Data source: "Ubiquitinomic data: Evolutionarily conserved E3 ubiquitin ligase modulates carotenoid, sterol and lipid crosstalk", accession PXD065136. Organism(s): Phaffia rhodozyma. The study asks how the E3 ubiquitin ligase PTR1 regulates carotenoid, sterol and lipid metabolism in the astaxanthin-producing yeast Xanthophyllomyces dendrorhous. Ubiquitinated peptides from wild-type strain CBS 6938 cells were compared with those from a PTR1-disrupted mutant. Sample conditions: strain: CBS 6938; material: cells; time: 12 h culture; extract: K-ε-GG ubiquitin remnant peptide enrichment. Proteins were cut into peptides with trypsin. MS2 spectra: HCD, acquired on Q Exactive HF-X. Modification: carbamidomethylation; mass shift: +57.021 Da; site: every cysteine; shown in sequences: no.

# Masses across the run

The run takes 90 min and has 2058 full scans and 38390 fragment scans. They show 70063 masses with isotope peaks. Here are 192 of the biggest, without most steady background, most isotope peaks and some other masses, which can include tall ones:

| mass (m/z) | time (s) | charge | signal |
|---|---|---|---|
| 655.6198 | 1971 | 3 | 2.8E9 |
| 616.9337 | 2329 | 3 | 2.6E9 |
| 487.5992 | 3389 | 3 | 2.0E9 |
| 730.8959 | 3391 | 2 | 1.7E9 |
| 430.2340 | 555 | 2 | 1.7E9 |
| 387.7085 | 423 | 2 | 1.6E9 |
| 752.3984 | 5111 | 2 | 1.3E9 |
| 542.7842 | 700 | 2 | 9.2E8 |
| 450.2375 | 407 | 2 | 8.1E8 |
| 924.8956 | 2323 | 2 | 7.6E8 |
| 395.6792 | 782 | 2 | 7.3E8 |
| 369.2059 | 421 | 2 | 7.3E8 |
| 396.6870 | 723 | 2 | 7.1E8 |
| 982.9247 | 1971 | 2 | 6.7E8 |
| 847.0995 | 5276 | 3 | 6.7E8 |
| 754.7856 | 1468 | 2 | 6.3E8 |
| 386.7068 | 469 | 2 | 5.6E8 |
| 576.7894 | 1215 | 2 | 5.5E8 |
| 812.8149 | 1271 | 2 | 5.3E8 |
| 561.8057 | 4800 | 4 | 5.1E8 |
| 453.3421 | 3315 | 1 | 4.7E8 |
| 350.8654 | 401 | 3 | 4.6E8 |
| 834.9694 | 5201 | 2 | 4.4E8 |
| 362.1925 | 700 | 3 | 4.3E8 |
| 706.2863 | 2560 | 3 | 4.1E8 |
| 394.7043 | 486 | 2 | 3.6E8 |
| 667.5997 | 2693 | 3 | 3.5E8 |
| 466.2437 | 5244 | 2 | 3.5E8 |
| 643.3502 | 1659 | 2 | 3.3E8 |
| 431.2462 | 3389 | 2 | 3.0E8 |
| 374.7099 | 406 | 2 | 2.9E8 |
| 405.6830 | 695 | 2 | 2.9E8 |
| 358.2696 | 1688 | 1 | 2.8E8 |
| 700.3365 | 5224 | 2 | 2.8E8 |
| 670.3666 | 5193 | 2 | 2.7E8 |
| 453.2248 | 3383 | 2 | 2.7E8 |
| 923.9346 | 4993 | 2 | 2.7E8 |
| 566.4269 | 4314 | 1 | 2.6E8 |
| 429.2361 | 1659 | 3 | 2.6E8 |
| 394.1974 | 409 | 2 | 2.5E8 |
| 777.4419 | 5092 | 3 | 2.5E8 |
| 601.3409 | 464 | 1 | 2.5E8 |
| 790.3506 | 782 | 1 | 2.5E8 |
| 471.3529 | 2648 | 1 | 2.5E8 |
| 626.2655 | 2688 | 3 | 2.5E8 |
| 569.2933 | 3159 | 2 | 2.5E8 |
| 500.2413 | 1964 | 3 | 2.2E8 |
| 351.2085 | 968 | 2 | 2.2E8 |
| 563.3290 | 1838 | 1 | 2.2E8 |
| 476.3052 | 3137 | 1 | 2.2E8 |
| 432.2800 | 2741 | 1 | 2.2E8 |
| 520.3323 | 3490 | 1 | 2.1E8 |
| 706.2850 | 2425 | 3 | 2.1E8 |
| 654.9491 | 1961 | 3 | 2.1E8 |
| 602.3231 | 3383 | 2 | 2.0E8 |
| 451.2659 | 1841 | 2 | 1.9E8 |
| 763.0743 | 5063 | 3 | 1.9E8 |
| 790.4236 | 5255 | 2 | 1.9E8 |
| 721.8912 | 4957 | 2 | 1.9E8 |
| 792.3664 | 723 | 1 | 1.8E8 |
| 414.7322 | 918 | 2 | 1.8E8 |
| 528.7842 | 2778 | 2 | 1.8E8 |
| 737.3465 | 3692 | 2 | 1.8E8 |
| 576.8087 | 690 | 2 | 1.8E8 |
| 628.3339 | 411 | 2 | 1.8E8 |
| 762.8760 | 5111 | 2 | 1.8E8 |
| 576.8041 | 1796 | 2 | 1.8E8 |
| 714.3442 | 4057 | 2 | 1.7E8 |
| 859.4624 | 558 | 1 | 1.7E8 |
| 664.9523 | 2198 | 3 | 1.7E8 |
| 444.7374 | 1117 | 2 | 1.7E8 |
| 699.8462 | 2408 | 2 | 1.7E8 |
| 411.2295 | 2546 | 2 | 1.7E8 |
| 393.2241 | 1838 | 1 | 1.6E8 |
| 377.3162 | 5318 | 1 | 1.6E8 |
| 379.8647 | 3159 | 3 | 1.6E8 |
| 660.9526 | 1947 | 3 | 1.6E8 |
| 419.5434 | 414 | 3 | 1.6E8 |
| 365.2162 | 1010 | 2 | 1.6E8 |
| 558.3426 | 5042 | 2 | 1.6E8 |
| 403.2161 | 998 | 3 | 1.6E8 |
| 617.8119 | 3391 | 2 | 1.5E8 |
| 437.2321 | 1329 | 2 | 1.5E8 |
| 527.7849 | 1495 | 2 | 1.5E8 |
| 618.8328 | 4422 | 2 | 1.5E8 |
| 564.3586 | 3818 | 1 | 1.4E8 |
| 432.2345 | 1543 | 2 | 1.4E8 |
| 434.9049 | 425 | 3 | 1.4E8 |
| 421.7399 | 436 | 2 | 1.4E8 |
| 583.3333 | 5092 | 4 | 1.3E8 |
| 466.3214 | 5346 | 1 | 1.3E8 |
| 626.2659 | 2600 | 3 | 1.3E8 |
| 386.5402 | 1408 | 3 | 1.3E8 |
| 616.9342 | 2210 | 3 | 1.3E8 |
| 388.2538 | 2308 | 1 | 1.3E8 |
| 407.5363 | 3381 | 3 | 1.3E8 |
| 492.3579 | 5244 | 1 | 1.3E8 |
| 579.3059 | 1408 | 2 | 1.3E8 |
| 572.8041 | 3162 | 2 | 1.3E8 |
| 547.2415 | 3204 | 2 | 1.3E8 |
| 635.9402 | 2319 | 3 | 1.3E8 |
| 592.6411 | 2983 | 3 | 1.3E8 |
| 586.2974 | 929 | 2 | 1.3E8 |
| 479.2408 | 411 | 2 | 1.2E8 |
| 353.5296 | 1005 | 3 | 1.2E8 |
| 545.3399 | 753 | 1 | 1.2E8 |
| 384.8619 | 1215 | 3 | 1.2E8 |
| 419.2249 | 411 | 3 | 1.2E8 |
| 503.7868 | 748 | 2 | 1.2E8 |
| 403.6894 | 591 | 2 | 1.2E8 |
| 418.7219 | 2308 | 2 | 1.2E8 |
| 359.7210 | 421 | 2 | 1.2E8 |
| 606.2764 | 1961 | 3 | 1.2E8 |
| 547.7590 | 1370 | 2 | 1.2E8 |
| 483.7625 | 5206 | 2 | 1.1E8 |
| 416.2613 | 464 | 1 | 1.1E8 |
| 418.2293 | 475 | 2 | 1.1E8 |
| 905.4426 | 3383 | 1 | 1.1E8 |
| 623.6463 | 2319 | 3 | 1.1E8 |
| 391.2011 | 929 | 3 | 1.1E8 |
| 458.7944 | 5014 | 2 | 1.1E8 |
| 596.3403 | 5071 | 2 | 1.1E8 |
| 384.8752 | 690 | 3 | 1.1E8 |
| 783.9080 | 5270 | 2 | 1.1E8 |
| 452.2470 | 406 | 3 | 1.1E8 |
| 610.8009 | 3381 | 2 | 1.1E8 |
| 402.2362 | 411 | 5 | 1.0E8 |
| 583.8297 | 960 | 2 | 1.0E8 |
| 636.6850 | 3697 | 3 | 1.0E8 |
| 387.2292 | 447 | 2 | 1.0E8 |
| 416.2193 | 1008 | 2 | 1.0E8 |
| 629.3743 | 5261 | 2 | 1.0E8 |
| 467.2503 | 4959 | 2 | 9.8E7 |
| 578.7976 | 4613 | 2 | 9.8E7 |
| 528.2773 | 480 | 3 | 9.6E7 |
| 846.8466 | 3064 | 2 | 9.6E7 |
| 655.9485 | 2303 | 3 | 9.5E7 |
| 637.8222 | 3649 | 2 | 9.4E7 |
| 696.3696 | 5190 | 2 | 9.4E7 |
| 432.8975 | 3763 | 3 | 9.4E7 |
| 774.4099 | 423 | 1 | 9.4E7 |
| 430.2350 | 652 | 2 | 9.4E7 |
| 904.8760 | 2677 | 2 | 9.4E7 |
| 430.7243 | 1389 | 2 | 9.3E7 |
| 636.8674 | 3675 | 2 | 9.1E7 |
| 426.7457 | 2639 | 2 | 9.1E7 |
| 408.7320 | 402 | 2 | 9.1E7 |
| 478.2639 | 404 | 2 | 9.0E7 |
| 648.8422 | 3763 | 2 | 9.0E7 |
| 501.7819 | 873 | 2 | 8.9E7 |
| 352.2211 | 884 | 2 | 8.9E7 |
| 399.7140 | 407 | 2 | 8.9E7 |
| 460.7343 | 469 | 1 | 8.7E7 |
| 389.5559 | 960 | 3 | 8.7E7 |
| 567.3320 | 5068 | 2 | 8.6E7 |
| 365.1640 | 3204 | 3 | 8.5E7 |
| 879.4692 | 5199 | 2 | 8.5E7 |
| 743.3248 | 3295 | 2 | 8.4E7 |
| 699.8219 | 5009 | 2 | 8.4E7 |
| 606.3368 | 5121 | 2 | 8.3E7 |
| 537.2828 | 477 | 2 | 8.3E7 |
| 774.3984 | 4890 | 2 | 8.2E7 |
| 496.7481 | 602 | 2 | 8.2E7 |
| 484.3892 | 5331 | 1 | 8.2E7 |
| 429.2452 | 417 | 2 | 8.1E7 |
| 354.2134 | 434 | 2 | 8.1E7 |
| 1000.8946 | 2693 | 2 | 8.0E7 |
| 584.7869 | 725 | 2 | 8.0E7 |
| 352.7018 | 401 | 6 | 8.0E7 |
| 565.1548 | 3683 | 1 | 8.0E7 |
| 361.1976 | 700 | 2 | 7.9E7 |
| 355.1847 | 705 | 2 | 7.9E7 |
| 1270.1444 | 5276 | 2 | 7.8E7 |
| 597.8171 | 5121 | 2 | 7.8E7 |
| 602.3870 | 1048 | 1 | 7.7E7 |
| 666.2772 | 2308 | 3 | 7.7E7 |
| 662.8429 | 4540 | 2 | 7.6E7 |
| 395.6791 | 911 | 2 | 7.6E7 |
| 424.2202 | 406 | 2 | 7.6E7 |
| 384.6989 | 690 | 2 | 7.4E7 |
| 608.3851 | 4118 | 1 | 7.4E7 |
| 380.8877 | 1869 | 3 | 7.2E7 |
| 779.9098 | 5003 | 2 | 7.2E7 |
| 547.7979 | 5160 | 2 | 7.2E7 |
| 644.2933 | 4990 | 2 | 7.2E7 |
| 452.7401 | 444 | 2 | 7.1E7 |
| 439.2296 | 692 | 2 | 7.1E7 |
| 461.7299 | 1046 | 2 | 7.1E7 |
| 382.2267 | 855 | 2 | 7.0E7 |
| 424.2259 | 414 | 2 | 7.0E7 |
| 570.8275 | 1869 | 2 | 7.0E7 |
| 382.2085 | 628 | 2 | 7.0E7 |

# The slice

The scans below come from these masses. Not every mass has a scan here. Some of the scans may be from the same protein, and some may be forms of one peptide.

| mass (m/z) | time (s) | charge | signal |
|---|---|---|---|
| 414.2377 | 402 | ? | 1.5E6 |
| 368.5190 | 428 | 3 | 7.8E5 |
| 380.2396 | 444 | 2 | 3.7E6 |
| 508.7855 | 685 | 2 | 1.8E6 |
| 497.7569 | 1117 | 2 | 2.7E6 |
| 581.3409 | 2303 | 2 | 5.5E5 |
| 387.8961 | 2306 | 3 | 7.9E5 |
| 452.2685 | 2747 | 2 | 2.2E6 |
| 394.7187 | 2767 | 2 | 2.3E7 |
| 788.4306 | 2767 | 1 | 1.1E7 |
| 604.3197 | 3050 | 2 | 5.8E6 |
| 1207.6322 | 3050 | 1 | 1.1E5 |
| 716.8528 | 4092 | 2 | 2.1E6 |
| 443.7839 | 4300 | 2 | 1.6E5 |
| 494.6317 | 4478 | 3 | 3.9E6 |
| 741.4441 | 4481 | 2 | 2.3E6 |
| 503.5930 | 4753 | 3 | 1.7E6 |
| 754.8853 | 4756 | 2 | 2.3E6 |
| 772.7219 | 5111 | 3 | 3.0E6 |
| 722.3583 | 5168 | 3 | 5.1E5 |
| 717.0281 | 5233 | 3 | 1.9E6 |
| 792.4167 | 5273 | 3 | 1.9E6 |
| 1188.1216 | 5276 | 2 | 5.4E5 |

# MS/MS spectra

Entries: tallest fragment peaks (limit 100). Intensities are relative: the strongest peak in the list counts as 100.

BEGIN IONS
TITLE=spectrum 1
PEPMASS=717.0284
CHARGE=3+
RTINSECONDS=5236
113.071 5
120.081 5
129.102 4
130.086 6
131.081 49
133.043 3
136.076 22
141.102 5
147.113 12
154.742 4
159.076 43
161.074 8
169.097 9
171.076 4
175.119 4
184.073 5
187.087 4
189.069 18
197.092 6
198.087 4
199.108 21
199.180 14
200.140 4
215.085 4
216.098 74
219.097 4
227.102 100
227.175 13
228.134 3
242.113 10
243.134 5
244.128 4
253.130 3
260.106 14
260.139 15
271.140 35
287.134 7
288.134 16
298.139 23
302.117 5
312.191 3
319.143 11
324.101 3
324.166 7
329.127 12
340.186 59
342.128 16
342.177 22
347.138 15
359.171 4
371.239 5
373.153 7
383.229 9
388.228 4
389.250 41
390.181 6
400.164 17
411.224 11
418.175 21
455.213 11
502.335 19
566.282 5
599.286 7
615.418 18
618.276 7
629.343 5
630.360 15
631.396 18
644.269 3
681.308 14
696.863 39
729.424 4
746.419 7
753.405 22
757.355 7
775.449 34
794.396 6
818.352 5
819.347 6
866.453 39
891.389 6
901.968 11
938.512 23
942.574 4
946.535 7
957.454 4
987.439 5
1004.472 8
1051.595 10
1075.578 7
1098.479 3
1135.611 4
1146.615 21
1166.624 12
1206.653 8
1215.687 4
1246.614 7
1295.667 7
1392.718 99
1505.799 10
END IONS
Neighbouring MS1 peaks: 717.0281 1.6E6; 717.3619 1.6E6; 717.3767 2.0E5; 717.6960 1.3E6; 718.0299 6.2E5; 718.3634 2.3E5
Ions assigned:
- y1-H2O, 129.10
- y1-NH3, 130.09
- a2, 131.08
- immonium C(cam), 133.04
- immonium Y, 136.08
- AP-CO internal, 141.10
- y1, 147.11
- b2, 159.08
- GM-CO internal, 161.07
- AP internal, 169.10
- GM internal, 189.07
- b3-H2O, 198.09
- PE-CO internal, 199.11
- LI-CO internal, 199.18
- b3, 216.10
- PE internal, 227.10
- LI internal, 227.18
- EL internal, 243.13
- AGM internal, 260.11
- APE internal, 298.14
- a4, 319.14
- YC internal, 324.10
- b4-H2O, 329.13
- PEL internal, 340.19
- PED internal, 342.13
- b4, 347.14
- y2-H2O, 371.24
- y5++, 388.23
- y2, 389.25
- a5, 390.18
- b5-H2O, 400.16
- APEL internal, 411.22
- b5, 418.18
- LPED internal, 455.21
- y3, 502.34
- PELPE internal, 566.28
- y4, 615.42
- PEDLY internal, 618.28
- CLIK[+114.0429] internal, 629.34
- b7, 644.27
- PELPED internal, 681.31
- y10++, 696.86
- y11++, 753.41
- b8, 757.36
- y5, 775.45
- y13++, 866.45
- y14++, 901.97
- y6, 938.51
- y7, 1051.60
- b11, 1098.48
- y8, 1166.62
- y9, 1295.67
- y10, 1392.72
- y11, 1505.80
Ranked matches:
* SAGMAPELPEDLYCLIK[+114.0429]K | 99%
Protein: 40s ribosomal protein s13 (A0A0F7SIP2, Phaffia rhodozyma)

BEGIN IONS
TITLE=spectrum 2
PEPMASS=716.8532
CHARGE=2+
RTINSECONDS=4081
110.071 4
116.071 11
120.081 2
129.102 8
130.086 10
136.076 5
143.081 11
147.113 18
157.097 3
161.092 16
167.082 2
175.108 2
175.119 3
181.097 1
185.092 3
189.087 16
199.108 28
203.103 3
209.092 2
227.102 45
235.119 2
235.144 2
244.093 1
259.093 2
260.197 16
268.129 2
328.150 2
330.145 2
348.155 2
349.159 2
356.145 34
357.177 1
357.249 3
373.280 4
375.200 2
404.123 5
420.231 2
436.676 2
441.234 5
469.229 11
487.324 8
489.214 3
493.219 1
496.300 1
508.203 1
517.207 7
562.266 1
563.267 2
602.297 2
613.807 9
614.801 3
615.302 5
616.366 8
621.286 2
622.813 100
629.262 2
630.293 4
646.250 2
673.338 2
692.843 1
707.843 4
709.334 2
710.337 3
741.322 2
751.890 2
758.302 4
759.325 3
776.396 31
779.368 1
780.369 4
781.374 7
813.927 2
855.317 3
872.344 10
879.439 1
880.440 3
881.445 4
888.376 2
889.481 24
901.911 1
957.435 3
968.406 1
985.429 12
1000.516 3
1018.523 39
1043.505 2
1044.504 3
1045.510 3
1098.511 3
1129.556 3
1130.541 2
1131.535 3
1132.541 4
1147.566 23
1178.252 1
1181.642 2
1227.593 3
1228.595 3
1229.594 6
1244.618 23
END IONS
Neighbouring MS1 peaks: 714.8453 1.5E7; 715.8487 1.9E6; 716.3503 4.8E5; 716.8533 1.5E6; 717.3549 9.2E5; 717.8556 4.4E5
Ions assigned:
- y1-H2O, 129.10
- y1-NH3, 130.09
- y1, 147.11
- a2, 161.09
- TP-H2O internal, 181.10
- b2, 189.09
- TP internal, 199.11
- PE-H2O internal, 209.09
- PE internal, 227.10
- EN internal, 244.09
- EE internal, 259.09
- y2, 260.20
- b3-H2O, 268.13
- TPE internal, 328.15
- PEE internal, 356.15
- ENI internal, 357.18
- y3, 373.28
- CEN internal, 404.12
- PEEI internal, 469.23
- y4, 487.32
- ICEN internal, 517.21
- y10-H2O++, 613.81
- y5, 616.37
- y10++, 622.81
- PEEIC internal, 629.26
- y11++, 673.34
- prec-H2O++, 707.84
- PEEICE internal, 758.30
- y6, 776.40
- y7, 889.48
- y8-H2O, 1000.52
- y8, 1018.52
- y9-H2O, 1129.56
- y9-NH3, 1130.54
- y9-NH3 13C, 1131.54
- y9-NH3 13C2, 1132.54
- y9, 1147.57
- y10-NH3, 1227.59
- y10-NH3 13C, 1228.60
- y10, 1244.62
Ranked matches:
* STPEEICENIIK | 99%
Protein: 40s ribosomal protein s13 (A0A0F7SIP2, Phaffia rhodozyma)

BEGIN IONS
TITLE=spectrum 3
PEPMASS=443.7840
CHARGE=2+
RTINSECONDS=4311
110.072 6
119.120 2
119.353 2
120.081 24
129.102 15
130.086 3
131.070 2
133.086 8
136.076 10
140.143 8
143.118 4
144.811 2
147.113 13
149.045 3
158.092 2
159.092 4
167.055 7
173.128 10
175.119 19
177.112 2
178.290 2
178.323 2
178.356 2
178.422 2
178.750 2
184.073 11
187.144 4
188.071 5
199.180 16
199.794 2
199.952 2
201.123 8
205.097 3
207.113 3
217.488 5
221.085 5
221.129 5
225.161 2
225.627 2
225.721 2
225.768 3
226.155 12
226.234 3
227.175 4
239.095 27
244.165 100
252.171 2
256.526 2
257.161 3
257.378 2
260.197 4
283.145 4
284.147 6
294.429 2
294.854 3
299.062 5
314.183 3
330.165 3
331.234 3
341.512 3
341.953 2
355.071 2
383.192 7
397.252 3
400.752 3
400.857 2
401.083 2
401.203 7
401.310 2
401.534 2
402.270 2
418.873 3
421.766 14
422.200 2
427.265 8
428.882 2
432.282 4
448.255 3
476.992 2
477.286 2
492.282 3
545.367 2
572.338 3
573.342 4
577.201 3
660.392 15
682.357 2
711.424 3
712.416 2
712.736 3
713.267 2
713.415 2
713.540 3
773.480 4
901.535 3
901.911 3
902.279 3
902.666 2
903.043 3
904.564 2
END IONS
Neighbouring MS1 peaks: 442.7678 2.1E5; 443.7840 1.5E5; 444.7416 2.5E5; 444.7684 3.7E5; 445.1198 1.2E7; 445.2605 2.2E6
Ions assigned:
- y1-H2O, 129.10
- y1-NH3, 130.09
- y1, 147.11
- a2, 199.18
- b2, 227.18
- y2, 260.20
- y3, 331.23
- y4, 432.28
- y5, 545.37
- y6, 660.39
- y7, 773.48
Ranked matches:
* IIDITALK | 90%
Protein: Spliceosomal protein snRNP-U1A/U2B (A0A0F7SHU6, Phaffia rhodozyma)

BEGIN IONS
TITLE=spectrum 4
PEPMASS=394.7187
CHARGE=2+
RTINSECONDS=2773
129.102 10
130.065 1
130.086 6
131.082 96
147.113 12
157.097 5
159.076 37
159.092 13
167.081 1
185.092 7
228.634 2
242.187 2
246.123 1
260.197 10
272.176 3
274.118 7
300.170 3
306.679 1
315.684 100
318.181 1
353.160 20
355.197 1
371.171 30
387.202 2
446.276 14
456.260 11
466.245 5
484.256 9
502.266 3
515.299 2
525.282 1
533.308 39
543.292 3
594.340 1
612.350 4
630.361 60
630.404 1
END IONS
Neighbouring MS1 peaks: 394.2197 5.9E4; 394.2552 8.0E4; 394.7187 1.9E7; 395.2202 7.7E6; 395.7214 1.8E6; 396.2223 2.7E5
Ions assigned:
- y1-H2O, 129.10
- y1-NH3, 130.09
- a2, 131.08
- y1, 147.11
- PS-CO internal, 157.10
- b2, 159.08
- immonium W, 159.09
- PS-H2O internal, 167.08
- PS internal, 185.09
- y2-H2O, 242.19
- SW-CO internal, 246.12
- y2, 260.20
- WL-CO internal, 272.18
- SW internal, 274.12
- WL internal, 300.17
- y5-H2O++, 306.68
- y5++, 315.68
- PSW-H2O internal, 353.16
- PSW internal, 371.17
- SWL internal, 387.20
- y3, 446.28
- PSWL internal, 484.26
- y4-H2O, 515.30
- y4, 533.31
- y5-H2O, 612.35
- y5, 630.36
Ranked matches:
* SAPSWLK | 99%
Protein: 40s ribosomal protein s13 (A0A0F7SIP2, Phaffia rhodozyma)

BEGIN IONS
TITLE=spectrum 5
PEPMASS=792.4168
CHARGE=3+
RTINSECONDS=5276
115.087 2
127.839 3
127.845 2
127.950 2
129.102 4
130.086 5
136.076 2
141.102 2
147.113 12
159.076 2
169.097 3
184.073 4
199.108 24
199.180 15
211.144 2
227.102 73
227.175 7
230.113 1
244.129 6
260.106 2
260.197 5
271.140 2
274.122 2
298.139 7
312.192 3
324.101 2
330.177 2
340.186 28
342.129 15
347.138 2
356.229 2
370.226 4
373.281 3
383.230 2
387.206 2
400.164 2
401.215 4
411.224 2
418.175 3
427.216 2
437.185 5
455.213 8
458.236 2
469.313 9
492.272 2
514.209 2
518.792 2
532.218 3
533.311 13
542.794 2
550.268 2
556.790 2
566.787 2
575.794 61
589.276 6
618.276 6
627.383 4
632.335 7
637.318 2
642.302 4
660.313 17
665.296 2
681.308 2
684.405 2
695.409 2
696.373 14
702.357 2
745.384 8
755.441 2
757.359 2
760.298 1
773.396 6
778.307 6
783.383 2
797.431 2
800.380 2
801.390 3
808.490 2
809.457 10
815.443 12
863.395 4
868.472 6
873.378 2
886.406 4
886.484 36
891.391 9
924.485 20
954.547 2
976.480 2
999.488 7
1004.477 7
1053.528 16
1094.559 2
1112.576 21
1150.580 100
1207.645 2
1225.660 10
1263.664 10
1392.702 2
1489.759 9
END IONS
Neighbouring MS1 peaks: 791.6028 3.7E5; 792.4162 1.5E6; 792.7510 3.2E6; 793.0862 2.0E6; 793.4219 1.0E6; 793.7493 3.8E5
Ions assigned:
- y1-H2O, 129.10
- y1-NH3, 130.09
- immonium Y, 136.08
- AP-CO internal, 141.10
- y1, 147.11
- SA internal, 159.08
- AP internal, 169.10
- PE-CO internal, 199.11
- a2, 199.18
- LP internal, 211.14
- PE internal, 227.10
- b2, 227.18
- AGM internal, 260.11
- y2, 260.20
- CL internal, 274.12
- APE internal, 298.14
- YC internal, 324.10
- K[+114.0429]S internal, 330.18
- PEL internal, 340.19
- PED internal, 342.13
- SAGM internal, 347.14
- LK[+114.0429] internal, 356.23
- y3, 373.28
- CLI internal, 387.21
- K[+114.0429]SA internal, 401.22
- APEL internal, 411.22
- LYC internal, 437.19
- LPED internal, 455.21
- K[+114.0429]SAG internal, 458.24
- b3, 469.31
- b9++, 492.27
- y4, 533.31
- LYCL internal, 550.27
- b10++, 556.79
- y9-H2O++, 566.79
- y9++, 575.79
- PEDLY internal, 618.28
- b5, 627.38
- y10++, 632.34
- PELPED internal, 681.31
- b6, 684.41
- y5, 696.37
- y12++, 745.38
- PEDLYC internal, 778.31
- b7-H2O, 797.43
- y6, 809.46
- b7, 815.44
- b8-H2O, 868.47
- b8, 886.48
- y7, 924.49
- y8, 1053.53
- b10-H2O, 1094.56
- b10, 1112.58
- y9, 1150.58
- b11-H2O, 1207.65
- b11, 1225.66
- y10, 1263.66
- y11, 1392.70
- y12, 1489.76
Ranked matches:
* ILK[+114.0429]SAGMAPELPEDLYCLIK | 99%
Protein: 40s ribosomal protein s13 (A0A0F7SIP2, Phaffia rhodozyma)

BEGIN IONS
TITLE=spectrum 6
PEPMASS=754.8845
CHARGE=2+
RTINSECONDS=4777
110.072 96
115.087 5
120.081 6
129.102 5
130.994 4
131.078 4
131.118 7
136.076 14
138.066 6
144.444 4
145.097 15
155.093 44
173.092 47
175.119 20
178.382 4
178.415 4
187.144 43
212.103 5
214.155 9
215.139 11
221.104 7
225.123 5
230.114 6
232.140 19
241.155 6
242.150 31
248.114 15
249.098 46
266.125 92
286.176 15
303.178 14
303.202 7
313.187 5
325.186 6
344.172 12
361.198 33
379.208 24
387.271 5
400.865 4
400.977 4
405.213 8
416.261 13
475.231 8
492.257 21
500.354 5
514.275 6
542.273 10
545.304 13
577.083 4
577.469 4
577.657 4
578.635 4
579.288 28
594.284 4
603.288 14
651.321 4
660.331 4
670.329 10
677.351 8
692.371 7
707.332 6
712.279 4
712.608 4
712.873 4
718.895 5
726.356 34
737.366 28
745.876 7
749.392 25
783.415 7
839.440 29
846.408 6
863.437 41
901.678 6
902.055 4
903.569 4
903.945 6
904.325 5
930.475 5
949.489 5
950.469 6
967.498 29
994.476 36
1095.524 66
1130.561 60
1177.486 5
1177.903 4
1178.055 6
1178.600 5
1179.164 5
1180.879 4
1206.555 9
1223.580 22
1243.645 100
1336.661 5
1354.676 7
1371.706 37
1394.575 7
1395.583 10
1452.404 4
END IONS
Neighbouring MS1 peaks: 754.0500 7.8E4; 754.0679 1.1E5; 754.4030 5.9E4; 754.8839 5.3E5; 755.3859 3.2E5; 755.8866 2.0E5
Ions assigned:
- immonium H, 110.07
- immonium F, 120.08
- immonium Y, 136.08
- y1, 175.12
- QL-CO internal, 214.16
- y2, 232.14
- QL internal, 242.15
- b2-H2O, 248.11
- b2-NH3, 249.10
- b2, 266.13
- b3-H2O, 361.20
- b3, 379.21
- QLY internal, 405.21
- y4-NH3, 475.23
- y4, 492.26
- a4, 514.28
- b4, 542.27
- y5, 579.29
- b5, 670.33
- y11-H2O++, 677.35
- y6, 726.36
- prec-H2O++, 745.88
- b6, 783.42
- y7, 839.44
- b7, 930.48
- y8-H2O, 949.49
- y8-NH3, 950.47
- y8, 967.50
- y9, 1130.56
- y10, 1243.65
- y11-NH3, 1354.68
- y11, 1371.71
Ranked matches:
* HQLYQLFSPYGR | 99%
Protein: Spliceosomal protein snRNP-U1A/U2B (A0A0F7SHU6, Phaffia rhodozyma)

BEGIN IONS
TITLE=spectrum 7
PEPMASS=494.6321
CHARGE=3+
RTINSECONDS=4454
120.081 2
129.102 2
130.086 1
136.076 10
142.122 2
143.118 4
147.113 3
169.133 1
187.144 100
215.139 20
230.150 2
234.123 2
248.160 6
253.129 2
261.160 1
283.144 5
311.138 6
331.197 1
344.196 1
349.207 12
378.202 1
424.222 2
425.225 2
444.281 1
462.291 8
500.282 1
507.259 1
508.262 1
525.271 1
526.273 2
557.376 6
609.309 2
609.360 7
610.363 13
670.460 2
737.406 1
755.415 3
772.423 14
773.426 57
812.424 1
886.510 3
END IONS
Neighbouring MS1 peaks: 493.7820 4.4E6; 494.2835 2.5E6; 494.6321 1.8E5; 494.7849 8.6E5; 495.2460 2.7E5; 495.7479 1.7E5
Ions assigned:
- b2-NH3, 283.14
- b4, 500.28
- y5, 557.38
- y6, 670.46
- b7, 812.42
Ranked matches:
* K[+114.0429]GLSPSQIGVILR | 90%
Protein: 40s ribosomal protein s13 (A0A0F7SIP2, Phaffia rhodozyma)
Likely interfering peptide: TLYFLTTK, 2+, precursor 493.78. Ions: y1 147.11, b2 215.14, y2 248.16, y3 349.21, b3 378.20, y4 462.29, b4 525.27, y5 609.36, y6 772.42

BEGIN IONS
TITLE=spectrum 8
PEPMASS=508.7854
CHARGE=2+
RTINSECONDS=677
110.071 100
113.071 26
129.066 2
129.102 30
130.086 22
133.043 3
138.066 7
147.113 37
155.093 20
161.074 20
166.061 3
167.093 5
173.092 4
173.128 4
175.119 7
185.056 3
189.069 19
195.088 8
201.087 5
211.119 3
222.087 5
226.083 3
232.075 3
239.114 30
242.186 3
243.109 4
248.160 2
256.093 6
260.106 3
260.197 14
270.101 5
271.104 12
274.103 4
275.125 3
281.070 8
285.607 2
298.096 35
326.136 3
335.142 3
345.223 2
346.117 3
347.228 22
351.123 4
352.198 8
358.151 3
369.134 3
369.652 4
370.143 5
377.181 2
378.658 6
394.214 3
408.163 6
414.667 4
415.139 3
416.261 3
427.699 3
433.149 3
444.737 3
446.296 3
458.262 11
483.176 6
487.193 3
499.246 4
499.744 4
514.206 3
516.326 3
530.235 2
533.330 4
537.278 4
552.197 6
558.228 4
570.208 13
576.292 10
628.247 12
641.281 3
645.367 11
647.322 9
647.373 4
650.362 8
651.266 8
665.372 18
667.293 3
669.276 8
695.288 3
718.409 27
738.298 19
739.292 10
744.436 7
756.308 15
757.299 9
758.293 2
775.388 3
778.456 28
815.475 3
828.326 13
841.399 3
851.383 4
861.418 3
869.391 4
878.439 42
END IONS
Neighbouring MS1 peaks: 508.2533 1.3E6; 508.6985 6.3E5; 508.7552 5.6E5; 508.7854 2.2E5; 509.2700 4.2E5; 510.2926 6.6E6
Ions assigned:
- immonium H, 110.07
- y1-H2O, 129.10
- y1-NH3, 130.09
- y1, 147.11
- a2, 211.12
- b2, 239.11
- b3, 352.20
- y7++, 458.26
- y5, 665.37
- y6, 778.46
Ranked matches:
* THLSQFRK | 90%
Protein: 40s ribosomal protein s13 (A0A0F7SIP2, Phaffia rhodozyma)
Likely interfering peptide: HCANSVSLK, 2+, precursor 508.25. Ions: y2 260.20, b2 298.10, y3 347.23, b3 369.13, y4 446.30, b4 483.18, y5 533.33, b5 570.21, y6 647.37, b6 669.28, y7 718.41, b7 756.31, b8 869.39, y8 878.44

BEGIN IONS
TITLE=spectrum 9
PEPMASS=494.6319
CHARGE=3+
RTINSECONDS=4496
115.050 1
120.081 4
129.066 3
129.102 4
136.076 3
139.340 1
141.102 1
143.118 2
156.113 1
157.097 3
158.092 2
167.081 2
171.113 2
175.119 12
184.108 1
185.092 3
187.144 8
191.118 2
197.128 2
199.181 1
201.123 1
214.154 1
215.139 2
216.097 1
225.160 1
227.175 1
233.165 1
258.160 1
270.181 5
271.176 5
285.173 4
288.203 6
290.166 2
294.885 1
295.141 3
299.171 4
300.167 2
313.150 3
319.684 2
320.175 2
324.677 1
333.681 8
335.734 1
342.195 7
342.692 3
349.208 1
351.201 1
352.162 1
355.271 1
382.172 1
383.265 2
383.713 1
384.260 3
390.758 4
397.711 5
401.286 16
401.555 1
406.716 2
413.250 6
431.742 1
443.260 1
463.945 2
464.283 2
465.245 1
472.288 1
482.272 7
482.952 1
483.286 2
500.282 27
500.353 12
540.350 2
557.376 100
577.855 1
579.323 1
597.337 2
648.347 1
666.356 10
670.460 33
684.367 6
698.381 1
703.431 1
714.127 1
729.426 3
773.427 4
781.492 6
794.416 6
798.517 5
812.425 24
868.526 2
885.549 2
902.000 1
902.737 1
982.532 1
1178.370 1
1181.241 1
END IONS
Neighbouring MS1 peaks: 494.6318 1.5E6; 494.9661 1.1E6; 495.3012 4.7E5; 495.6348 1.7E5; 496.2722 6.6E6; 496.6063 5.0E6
Same precursor as scan 7. The peaks in common include that scan's b4, b7, y5 and y6.
Ions assigned:
- GV-CO internal, 129.10
- GL-CO internal, 143.12
- GV internal, 157.10
- y1-NH3, 158.09
- SP-H2O internal, 167.08
- GL internal, 171.11
- y1, 175.12
- SP internal, 185.09
- IL-CO internal, 199.18
- LS internal, 201.12
- SQ internal, 216.10
- IL internal, 227.18
- IGV internal, 270.18
- y2-NH3, 271.18
- y2, 288.20
- b5-H2O++, 290.17
- PSQ-H2O internal, 295.14
- b5++, 299.17
- b2, 300.17
- PSQ internal, 313.15
- b6-H2O++, 333.68
- y6++, 335.73
- IGVI internal, 383.27
- y3-NH3, 384.26
- b7-H2O++, 397.71
- y3, 401.29
- b7++, 406.72
- b3, 413.25
- a4, 472.29
- b4-H2O, 482.27
- b4, 500.28
- y4, 500.35
- y5-NH3, 540.35
- y5, 557.38
- b5-H2O, 579.32
- b5, 597.34
- b6-H2O, 666.36
- y6, 670.46
- b6, 684.37
- y7-NH3, 781.49
- b7-H2O, 794.42
- y7, 798.52
- b7, 812.43
- y8-NH3, 868.53
- y8, 885.55
- b9, 982.53
Ranked matches:
* K[+114.0429]GLSPSQIGVILR | 99%
Protein: 40s ribosomal protein s13 (A0A0F7SIP2, Phaffia rhodozyma)

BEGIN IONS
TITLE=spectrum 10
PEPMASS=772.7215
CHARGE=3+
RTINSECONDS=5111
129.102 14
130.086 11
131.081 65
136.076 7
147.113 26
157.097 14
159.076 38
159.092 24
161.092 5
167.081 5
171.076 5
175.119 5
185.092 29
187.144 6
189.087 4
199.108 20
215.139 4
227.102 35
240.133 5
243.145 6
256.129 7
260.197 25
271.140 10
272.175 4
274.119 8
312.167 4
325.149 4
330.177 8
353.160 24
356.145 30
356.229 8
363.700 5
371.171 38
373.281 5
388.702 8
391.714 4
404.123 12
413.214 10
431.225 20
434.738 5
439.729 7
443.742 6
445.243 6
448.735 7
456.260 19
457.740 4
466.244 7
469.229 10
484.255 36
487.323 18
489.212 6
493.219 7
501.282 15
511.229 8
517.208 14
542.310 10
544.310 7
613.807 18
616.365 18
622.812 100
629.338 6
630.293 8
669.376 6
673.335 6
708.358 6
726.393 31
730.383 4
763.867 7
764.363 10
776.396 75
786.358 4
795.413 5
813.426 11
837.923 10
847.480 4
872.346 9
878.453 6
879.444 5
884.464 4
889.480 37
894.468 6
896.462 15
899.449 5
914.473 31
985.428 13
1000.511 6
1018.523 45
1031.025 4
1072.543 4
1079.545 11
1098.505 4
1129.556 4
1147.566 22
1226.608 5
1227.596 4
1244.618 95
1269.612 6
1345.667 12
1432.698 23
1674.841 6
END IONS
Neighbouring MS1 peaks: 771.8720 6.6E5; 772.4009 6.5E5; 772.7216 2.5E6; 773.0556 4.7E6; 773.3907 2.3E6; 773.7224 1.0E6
Compared with scan 2, the neutral mass is about 883.45 Da heavier. Shared peaks include that scan's y5, y6, y7, y8, y9, y10, y10++ and y11++. Shifted by that mass: scan 2's b2 to 1072.54 (b9 here).
Ions assigned:
- y1-H2O, 129.10
- y1-NH3, 130.09
- a2, 131.08
- y1, 147.11
- PS-CO internal, 157.10
- b2, 159.08
- immonium W, 159.09
- ST-CO internal, 161.09
- PS-H2O internal, 167.08
- ST-H2O internal, 171.08
- PS internal, 185.09
- y3++, 187.14
- ST internal, 189.09
- TP internal, 199.11
- PE internal, 227.10
- b3, 256.13
- y2, 260.20
- SW internal, 274.12
- K[+114.0429]S-H2O internal, 312.17
- b4-H2O, 325.15
- K[+114.0429]S internal, 330.18
- PSW-H2O internal, 353.16
- PEE internal, 356.15
- LK[+114.0429] internal, 356.23
- PSW internal, 371.17
- y3, 373.28
- y6++, 388.70
- CEN internal, 404.12
- K[+114.0429]ST-H2O internal, 413.21
- K[+114.0429]ST internal, 431.23
- y7++, 445.24
- PEEI internal, 469.23
- PSWL internal, 484.26
- y4, 487.32
- b5-H2O, 511.23
- ICEN internal, 517.21
- WLK[+114.0429] internal, 542.31
- LK[+114.0429]ST internal, 544.31
- y10-H2O++, 613.81
- y5, 616.37
- y10++, 622.81
- SWLK[+114.0429] internal, 629.34
- y11++, 673.34
- PSWLK[+114.0429] internal, 726.39
- y6, 776.40
- PSWLK[+114.0429]S internal, 813.43
- y13++, 837.92
- b7, 884.46
- y7, 889.48
- y14++, 894.47
- y8-H2O, 1000.51
- y8, 1018.52
- y16++, 1031.03
- b9, 1072.54
- y17++, 1079.55
- y9-H2O, 1129.56
- y9, 1147.57
- y10-H2O, 1226.61
- y10-NH3, 1227.60
- y10, 1244.62
- y11, 1345.67
- y12, 1432.70
- y13, 1674.84
Ranked matches:
* SAPSWLK[+114.0429]STPEEICENIIK | 99%
Protein: 40s ribosomal protein s13 (A0A0F7SIP2, Phaffia rhodozyma)

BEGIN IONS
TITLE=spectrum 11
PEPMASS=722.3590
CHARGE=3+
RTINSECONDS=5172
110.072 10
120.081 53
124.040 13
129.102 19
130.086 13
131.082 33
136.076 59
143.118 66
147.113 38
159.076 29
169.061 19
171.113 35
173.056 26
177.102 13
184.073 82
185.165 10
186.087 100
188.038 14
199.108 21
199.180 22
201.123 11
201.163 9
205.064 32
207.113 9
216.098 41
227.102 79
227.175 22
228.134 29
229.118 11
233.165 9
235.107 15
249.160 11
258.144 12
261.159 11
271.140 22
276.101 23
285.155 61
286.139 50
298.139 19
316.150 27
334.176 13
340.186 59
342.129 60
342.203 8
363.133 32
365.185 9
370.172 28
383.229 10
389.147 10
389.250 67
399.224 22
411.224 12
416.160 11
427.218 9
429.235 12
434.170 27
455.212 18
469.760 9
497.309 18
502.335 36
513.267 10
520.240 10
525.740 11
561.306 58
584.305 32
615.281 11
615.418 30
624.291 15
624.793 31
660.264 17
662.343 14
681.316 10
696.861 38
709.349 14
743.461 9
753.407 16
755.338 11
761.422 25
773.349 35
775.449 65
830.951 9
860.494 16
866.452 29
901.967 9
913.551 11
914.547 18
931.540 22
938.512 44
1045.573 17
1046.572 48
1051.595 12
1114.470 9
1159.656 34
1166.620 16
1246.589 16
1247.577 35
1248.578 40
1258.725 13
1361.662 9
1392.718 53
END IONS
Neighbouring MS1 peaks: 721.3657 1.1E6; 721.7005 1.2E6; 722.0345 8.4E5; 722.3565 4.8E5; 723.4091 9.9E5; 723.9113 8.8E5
Relative to scan 1, this peptide measures about 15.99 Da heavier. The peaks in common include that scan's y6, y7, y8, y10, y10++, y11++, y13++ and y14++. Shifted by that mass: scan 1's b4 to 363.13, b5 to 434.17, b7 to 660.26, b8 to 773.35, b11 to 1114.47.
Ions assigned:
- y1-H2O, 129.10
- y1-NH3, 130.09
- a2, 131.08
- immonium Y, 136.08
- y1, 147.11
- b2, 159.08
- b3, 216.10
- AGM[+15.9949] internal, 276.10
- APE internal, 298.14
- PEL internal, 340.19
- PED internal, 342.13
- b4, 363.13
- b5-CH4SO, 370.17
- y2, 389.25
- APEL internal, 411.22
- b5-H2O, 416.16
- b5, 434.17
- LPED internal, 455.21
- y6++, 469.76
- y3, 502.34
- y4, 615.42
- b7, 660.26
- y10++, 696.86
- b8-CH4SO, 709.35
- y11++, 753.41
- b8-H2O, 755.34
- b8, 773.35
- y5, 775.45
- y13++, 866.45
- y14++, 901.97
- y6, 938.51
- y7, 1051.60
- b11, 1114.47
- y8, 1166.62
- y10, 1392.72
Ranked matches:
* SAGM[+15.9949]APELPEDLYCLIK[+114.0429]K | 99%
Protein: 40s ribosomal protein s13 (A0A0F7SIP2, Phaffia rhodozyma)

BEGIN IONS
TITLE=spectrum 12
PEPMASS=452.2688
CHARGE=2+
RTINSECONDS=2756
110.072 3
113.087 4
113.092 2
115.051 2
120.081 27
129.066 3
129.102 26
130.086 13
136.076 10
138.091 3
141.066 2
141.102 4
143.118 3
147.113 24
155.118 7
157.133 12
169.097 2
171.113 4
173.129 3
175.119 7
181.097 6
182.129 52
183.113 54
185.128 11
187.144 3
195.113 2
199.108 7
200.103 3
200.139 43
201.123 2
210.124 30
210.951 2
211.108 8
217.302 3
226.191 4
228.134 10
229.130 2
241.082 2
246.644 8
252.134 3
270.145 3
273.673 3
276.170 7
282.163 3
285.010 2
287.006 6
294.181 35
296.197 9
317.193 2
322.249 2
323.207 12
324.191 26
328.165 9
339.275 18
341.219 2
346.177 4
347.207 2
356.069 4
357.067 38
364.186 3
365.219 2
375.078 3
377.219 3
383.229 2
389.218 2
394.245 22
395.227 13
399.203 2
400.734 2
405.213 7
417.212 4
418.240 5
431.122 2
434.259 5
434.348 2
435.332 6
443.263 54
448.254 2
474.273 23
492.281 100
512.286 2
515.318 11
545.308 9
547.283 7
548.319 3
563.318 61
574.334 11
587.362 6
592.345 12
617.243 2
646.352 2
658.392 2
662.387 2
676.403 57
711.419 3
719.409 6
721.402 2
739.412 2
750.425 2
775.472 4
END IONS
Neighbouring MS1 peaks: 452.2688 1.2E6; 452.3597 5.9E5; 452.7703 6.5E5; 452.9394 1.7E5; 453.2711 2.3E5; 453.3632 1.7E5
Ions assigned:
- immonium F, 120.08
- y1-H2O, 129.10
- y1-NH3, 130.09
- AP-CO internal, 141.10
- y1, 147.11
- IA-CO internal, 157.13
- AP internal, 169.10
- PT-CO internal, 171.11
- PT-H2O internal, 181.10
- IA internal, 185.13
- PT internal, 199.11
- a2, 200.14
- b2-H2O, 210.12
- b2-NH3, 211.11
- b2, 228.13
- y4++, 246.64
- APT-H2O internal, 252.13
- APT internal, 270.15
- y2-H2O, 276.17
- y5++, 282.16
- y2, 294.18
- b3-H2O, 323.21
- b3-NH3, 324.19
- PTF-H2O internal, 328.17
- b3, 341.22
- PTF internal, 346.18
- y3-H2O, 377.22
- IAPT internal, 383.23
- b4-H2O, 394.25
- y3, 395.23
- APTF internal, 417.21
- prec-H2O++, 443.26
- y4-H2O, 474.27
- y4, 492.28
- y5-H2O, 545.31
- y5, 563.32
- b6-H2O, 592.35
- y6-H2O, 658.39
- y6, 676.40
- b7-H2O, 739.41
- y7, 775.47
Ranked matches:
* QVIAPTFK | 99%
Protein: 40s ribosomal protein s13 (A0A0F7SIP2, Phaffia rhodozyma)

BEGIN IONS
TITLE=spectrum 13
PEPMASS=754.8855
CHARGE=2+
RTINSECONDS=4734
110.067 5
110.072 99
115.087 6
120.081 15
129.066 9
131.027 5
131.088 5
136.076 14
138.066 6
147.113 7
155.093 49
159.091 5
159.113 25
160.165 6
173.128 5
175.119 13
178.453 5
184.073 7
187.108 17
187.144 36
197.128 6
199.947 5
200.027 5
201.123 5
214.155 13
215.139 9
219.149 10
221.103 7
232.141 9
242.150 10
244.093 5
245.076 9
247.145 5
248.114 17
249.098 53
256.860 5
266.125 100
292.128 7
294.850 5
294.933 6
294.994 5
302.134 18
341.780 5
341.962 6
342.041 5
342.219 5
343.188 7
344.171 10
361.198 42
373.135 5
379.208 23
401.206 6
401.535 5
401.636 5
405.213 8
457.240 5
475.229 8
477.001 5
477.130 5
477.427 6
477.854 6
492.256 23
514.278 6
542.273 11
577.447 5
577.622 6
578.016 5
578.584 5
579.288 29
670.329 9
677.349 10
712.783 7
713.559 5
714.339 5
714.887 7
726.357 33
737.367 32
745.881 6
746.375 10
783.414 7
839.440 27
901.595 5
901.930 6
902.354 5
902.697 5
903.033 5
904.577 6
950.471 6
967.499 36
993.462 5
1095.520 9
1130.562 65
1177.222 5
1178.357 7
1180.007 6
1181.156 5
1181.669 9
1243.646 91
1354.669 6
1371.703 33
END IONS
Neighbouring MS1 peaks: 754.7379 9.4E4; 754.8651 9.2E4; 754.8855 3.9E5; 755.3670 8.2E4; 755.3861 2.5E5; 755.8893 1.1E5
The same precursor as scan 6. Recurring here: scan 6's y4, y5, y6, y7, y8, y9, y10 and y11.
Ions assigned:
- immonium H, 110.07
- immonium F, 120.08
- immonium Y, 136.08
- y1, 175.12
- QL-CO internal, 214.16
- y2, 232.14
- QL internal, 242.15
- b2-H2O, 248.11
- b2-NH3, 249.10
- b2, 266.13
- YQ internal, 292.13
- b3-H2O, 361.20
- b3, 379.21
- QLY internal, 405.21
- y4-NH3, 475.23
- y4, 492.26
- a4, 514.28
- b4, 542.27
- y5, 579.29
- b5, 670.33
- y11-H2O++, 677.35
- y6, 726.36
- prec-H2O++, 745.88
- prec-NH3++, 746.38
- b6, 783.41
- y7, 839.44
- y8-NH3, 950.47
- y8, 967.50
- y9, 1130.56
- y10, 1243.65
- y11-NH3, 1354.67
- y11, 1371.70
Ranked matches:
* HQLYQLFSPYGR | 99%
Protein: Spliceosomal protein snRNP-U1A/U2B (A0A0F7SHU6, Phaffia rhodozyma)

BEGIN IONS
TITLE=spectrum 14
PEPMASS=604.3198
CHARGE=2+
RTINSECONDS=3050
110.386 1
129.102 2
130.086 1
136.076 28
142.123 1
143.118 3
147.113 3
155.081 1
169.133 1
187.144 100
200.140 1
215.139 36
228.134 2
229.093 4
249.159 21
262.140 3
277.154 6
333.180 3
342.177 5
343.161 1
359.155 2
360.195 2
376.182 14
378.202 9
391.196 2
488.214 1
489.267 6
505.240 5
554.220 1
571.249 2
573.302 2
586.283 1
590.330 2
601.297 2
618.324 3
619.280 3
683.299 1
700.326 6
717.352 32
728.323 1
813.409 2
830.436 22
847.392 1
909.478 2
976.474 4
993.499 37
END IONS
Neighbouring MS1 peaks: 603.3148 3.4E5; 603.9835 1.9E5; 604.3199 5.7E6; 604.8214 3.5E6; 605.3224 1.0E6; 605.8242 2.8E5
Ions assigned:
- y1-H2O, 129.10
- y1-NH3, 130.09
- immonium Y, 136.08
- y1, 147.11
- a2, 187.14
- IN-CO internal, 200.14
- b2, 215.14
- IN internal, 228.13
- NN internal, 229.09
- LY-CO internal, 249.16
- y2, 262.14
- LY internal, 277.15
- INN internal, 342.18
- IND internal, 343.16
- y3-NH3, 359.16
- b3-H2O, 360.20
- y3, 376.18
- b3, 378.20
- YIN internal, 391.20
- y4, 489.27
- YINN internal, 505.24
- y5-NH3, 586.28
- y6-NH3, 700.33
- y6, 717.35
- y7-NH3, 813.41
- y7, 830.44
- y8-NH3, 976.47
- y8, 993.50
Ranked matches:
* TLYINNINDK | 99%
Protein: Spliceosomal protein snRNP-U1A/U2B (A0A0F7SHU6, Phaffia rhodozyma)

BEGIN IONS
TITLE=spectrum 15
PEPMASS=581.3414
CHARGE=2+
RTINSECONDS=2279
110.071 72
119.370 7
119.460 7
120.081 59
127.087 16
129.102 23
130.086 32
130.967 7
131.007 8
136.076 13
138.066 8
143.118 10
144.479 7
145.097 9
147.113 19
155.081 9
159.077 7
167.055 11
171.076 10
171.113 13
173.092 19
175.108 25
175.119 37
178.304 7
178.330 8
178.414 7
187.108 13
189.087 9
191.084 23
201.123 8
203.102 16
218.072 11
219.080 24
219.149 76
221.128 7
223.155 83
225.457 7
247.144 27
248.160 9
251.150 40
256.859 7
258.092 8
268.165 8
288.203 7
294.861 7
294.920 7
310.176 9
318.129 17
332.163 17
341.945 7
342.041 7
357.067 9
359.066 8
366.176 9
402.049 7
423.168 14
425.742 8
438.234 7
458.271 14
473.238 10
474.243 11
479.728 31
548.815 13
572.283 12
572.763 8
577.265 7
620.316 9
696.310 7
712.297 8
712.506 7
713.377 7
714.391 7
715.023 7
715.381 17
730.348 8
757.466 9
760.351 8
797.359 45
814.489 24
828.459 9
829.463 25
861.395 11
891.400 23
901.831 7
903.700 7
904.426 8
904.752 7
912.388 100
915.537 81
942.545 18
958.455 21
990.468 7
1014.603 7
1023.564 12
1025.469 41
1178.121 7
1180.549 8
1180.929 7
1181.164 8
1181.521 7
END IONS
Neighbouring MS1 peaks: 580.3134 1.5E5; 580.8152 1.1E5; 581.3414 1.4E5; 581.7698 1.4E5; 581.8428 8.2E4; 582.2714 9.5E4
Ions assigned:
- immonium F, 120.08
- y1, 175.12
- a2, 219.15
- b2, 247.14
- y2, 288.20
- y7++, 458.27
- y5, 757.47
- y6, 814.49
- y7, 915.54
- y8, 1014.60
Ranked matches:
* FVTGNK[+114.0429]ILR | 99%
Protein: 40s ribosomal protein s13 (A0A0F7SIP2, Phaffia rhodozyma)

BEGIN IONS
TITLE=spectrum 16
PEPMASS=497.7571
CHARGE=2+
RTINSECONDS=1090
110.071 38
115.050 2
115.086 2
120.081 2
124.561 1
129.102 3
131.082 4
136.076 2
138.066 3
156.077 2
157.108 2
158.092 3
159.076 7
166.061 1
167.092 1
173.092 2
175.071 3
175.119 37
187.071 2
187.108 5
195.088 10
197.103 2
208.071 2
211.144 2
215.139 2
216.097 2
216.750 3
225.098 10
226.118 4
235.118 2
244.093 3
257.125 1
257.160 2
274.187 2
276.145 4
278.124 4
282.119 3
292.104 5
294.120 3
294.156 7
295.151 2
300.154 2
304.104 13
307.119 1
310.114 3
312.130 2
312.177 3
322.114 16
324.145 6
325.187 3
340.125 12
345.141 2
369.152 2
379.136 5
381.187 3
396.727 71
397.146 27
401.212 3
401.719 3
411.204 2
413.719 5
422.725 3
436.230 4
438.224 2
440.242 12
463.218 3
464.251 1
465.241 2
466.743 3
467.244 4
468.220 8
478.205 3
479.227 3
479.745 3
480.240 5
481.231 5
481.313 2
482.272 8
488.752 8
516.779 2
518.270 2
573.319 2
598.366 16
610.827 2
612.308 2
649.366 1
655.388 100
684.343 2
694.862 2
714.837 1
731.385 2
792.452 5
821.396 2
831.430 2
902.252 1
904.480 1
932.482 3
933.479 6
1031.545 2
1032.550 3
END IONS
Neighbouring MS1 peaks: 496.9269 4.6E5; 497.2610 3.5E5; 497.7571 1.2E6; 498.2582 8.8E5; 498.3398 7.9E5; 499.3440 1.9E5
Ions assigned:
- immonium H, 110.07
- y1-H2O, 157.11
- y1-NH3, 158.09
- HG-CO internal, 167.09
- a2, 175.07
- y1, 175.12
- HG internal, 195.09
- SH-CO internal, 197.10
- SH internal, 225.10
- PQ internal, 226.12
- y2-NH3, 257.16
- y2, 274.19
- SHG internal, 282.12
- HGV internal, 294.16
- a3, 312.13
- b3-H2O, 322.11
- VPQ internal, 325.19
- b3, 340.13
- a4, 369.15
- b4-H2O, 379.14
- SHGV internal, 381.19
- y7++, 396.73
- b4, 397.15
- y8++, 440.24
- b5-H2O, 478.21
- y4-NH3, 482.27
- prec-H2O++, 488.75
- y5, 598.37
- y6, 655.39
- y7, 792.45
Ranked matches:
* DSHGVPQVR | 99%
Protein: 40s ribosomal protein s13 (A0A0F7SIP2, Phaffia rhodozyma)
Likely interfering peptide: TGGEIVTTSNKPER, 3+, precursor 496.93. Ions: b2 159.08, b3 216.10, b4 345.14, y3 401.21, y7 831.43, y8 932.48, y9 1031.55

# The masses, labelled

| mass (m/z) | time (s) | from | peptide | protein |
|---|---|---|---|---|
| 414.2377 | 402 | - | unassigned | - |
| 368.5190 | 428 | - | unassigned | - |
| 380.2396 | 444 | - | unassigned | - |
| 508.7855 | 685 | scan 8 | THLSQFRK | 40s ribosomal protein s13 (A0A0F7SIP2) |
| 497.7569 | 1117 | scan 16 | DSHGVPQVR | 40s ribosomal protein s13 (A0A0F7SIP2) |
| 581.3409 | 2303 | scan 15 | FVTGNK[+114.0429]ILR | 40s ribosomal protein s13 (A0A0F7SIP2) |
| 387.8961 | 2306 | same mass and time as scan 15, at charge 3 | FVTGNK[+114.0429]ILR | 40s ribosomal protein s13 (A0A0F7SIP2) |
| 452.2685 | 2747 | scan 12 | QVIAPTFK | 40s ribosomal protein s13 (A0A0F7SIP2) |
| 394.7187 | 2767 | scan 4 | SAPSWLK | 40s ribosomal protein s13 (A0A0F7SIP2) |
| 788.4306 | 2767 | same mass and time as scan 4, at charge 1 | SAPSWLK | 40s ribosomal protein s13 (A0A0F7SIP2) |
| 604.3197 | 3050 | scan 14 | TLYINNINDK | Spliceosomal protein snRNP-U1A/U2B (A0A0F7SHU6) |
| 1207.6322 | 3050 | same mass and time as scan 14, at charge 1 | TLYINNINDK | Spliceosomal protein snRNP-U1A/U2B (A0A0F7SHU6) |
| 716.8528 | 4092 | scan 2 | STPEEICENIIK | 40s ribosomal protein s13 (A0A0F7SIP2) |
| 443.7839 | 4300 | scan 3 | IIDITALK | Spliceosomal protein snRNP-U1A/U2B (A0A0F7SHU6) |
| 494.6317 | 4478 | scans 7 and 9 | K[+114.0429]GLSPSQIGVILR | 40s ribosomal protein s13 (A0A0F7SIP2) |
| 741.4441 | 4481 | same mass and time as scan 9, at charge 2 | K[+114.0429]GLSPSQIGVILR | 40s ribosomal protein s13 (A0A0F7SIP2) |
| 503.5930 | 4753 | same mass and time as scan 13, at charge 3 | HQLYQLFSPYGR | Spliceosomal protein snRNP-U1A/U2B (A0A0F7SHU6) |
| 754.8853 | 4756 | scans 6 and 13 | HQLYQLFSPYGR | Spliceosomal protein snRNP-U1A/U2B (A0A0F7SHU6) |
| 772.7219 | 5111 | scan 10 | SAPSWLK[+114.0429]STPEEICENIIK | 40s ribosomal protein s13 (A0A0F7SIP2) |
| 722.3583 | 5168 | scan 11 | SAGM[+15.9949]APELPEDLYCLIK[+114.0429]K | 40s ribosomal protein s13 (A0A0F7SIP2) |
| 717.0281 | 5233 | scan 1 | SAGMAPELPEDLYCLIK[+114.0429]K | 40s ribosomal protein s13 (A0A0F7SIP2) |
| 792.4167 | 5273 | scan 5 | ILK[+114.0429]SAGMAPELPEDLYCLIK | 40s ribosomal protein s13 (A0A0F7SIP2) |
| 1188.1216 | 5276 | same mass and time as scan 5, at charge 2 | ILK[+114.0429]SAGMAPELPEDLYCLIK | 40s ribosomal protein s13 (A0A0F7SIP2) |

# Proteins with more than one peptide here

- Scans 1, 2, 4, 5, 7, 8, 9, 10, 11, 12, 15 and 16: 10 peptides of 40s ribosomal protein s13 (A0A0F7SIP2, Phaffia rhodozyma). These scans cover residues 21-39, 43-94, 100-107 and 133-140 of its 151 residues.
- Scans 3, 6, 13 and 14: 3 peptides of Spliceosomal protein snRNP-U1A/U2B (A0A0F7SHU6, Phaffia rhodozyma). These scans cover residues 7-16 and 24-43 of its 157 residues.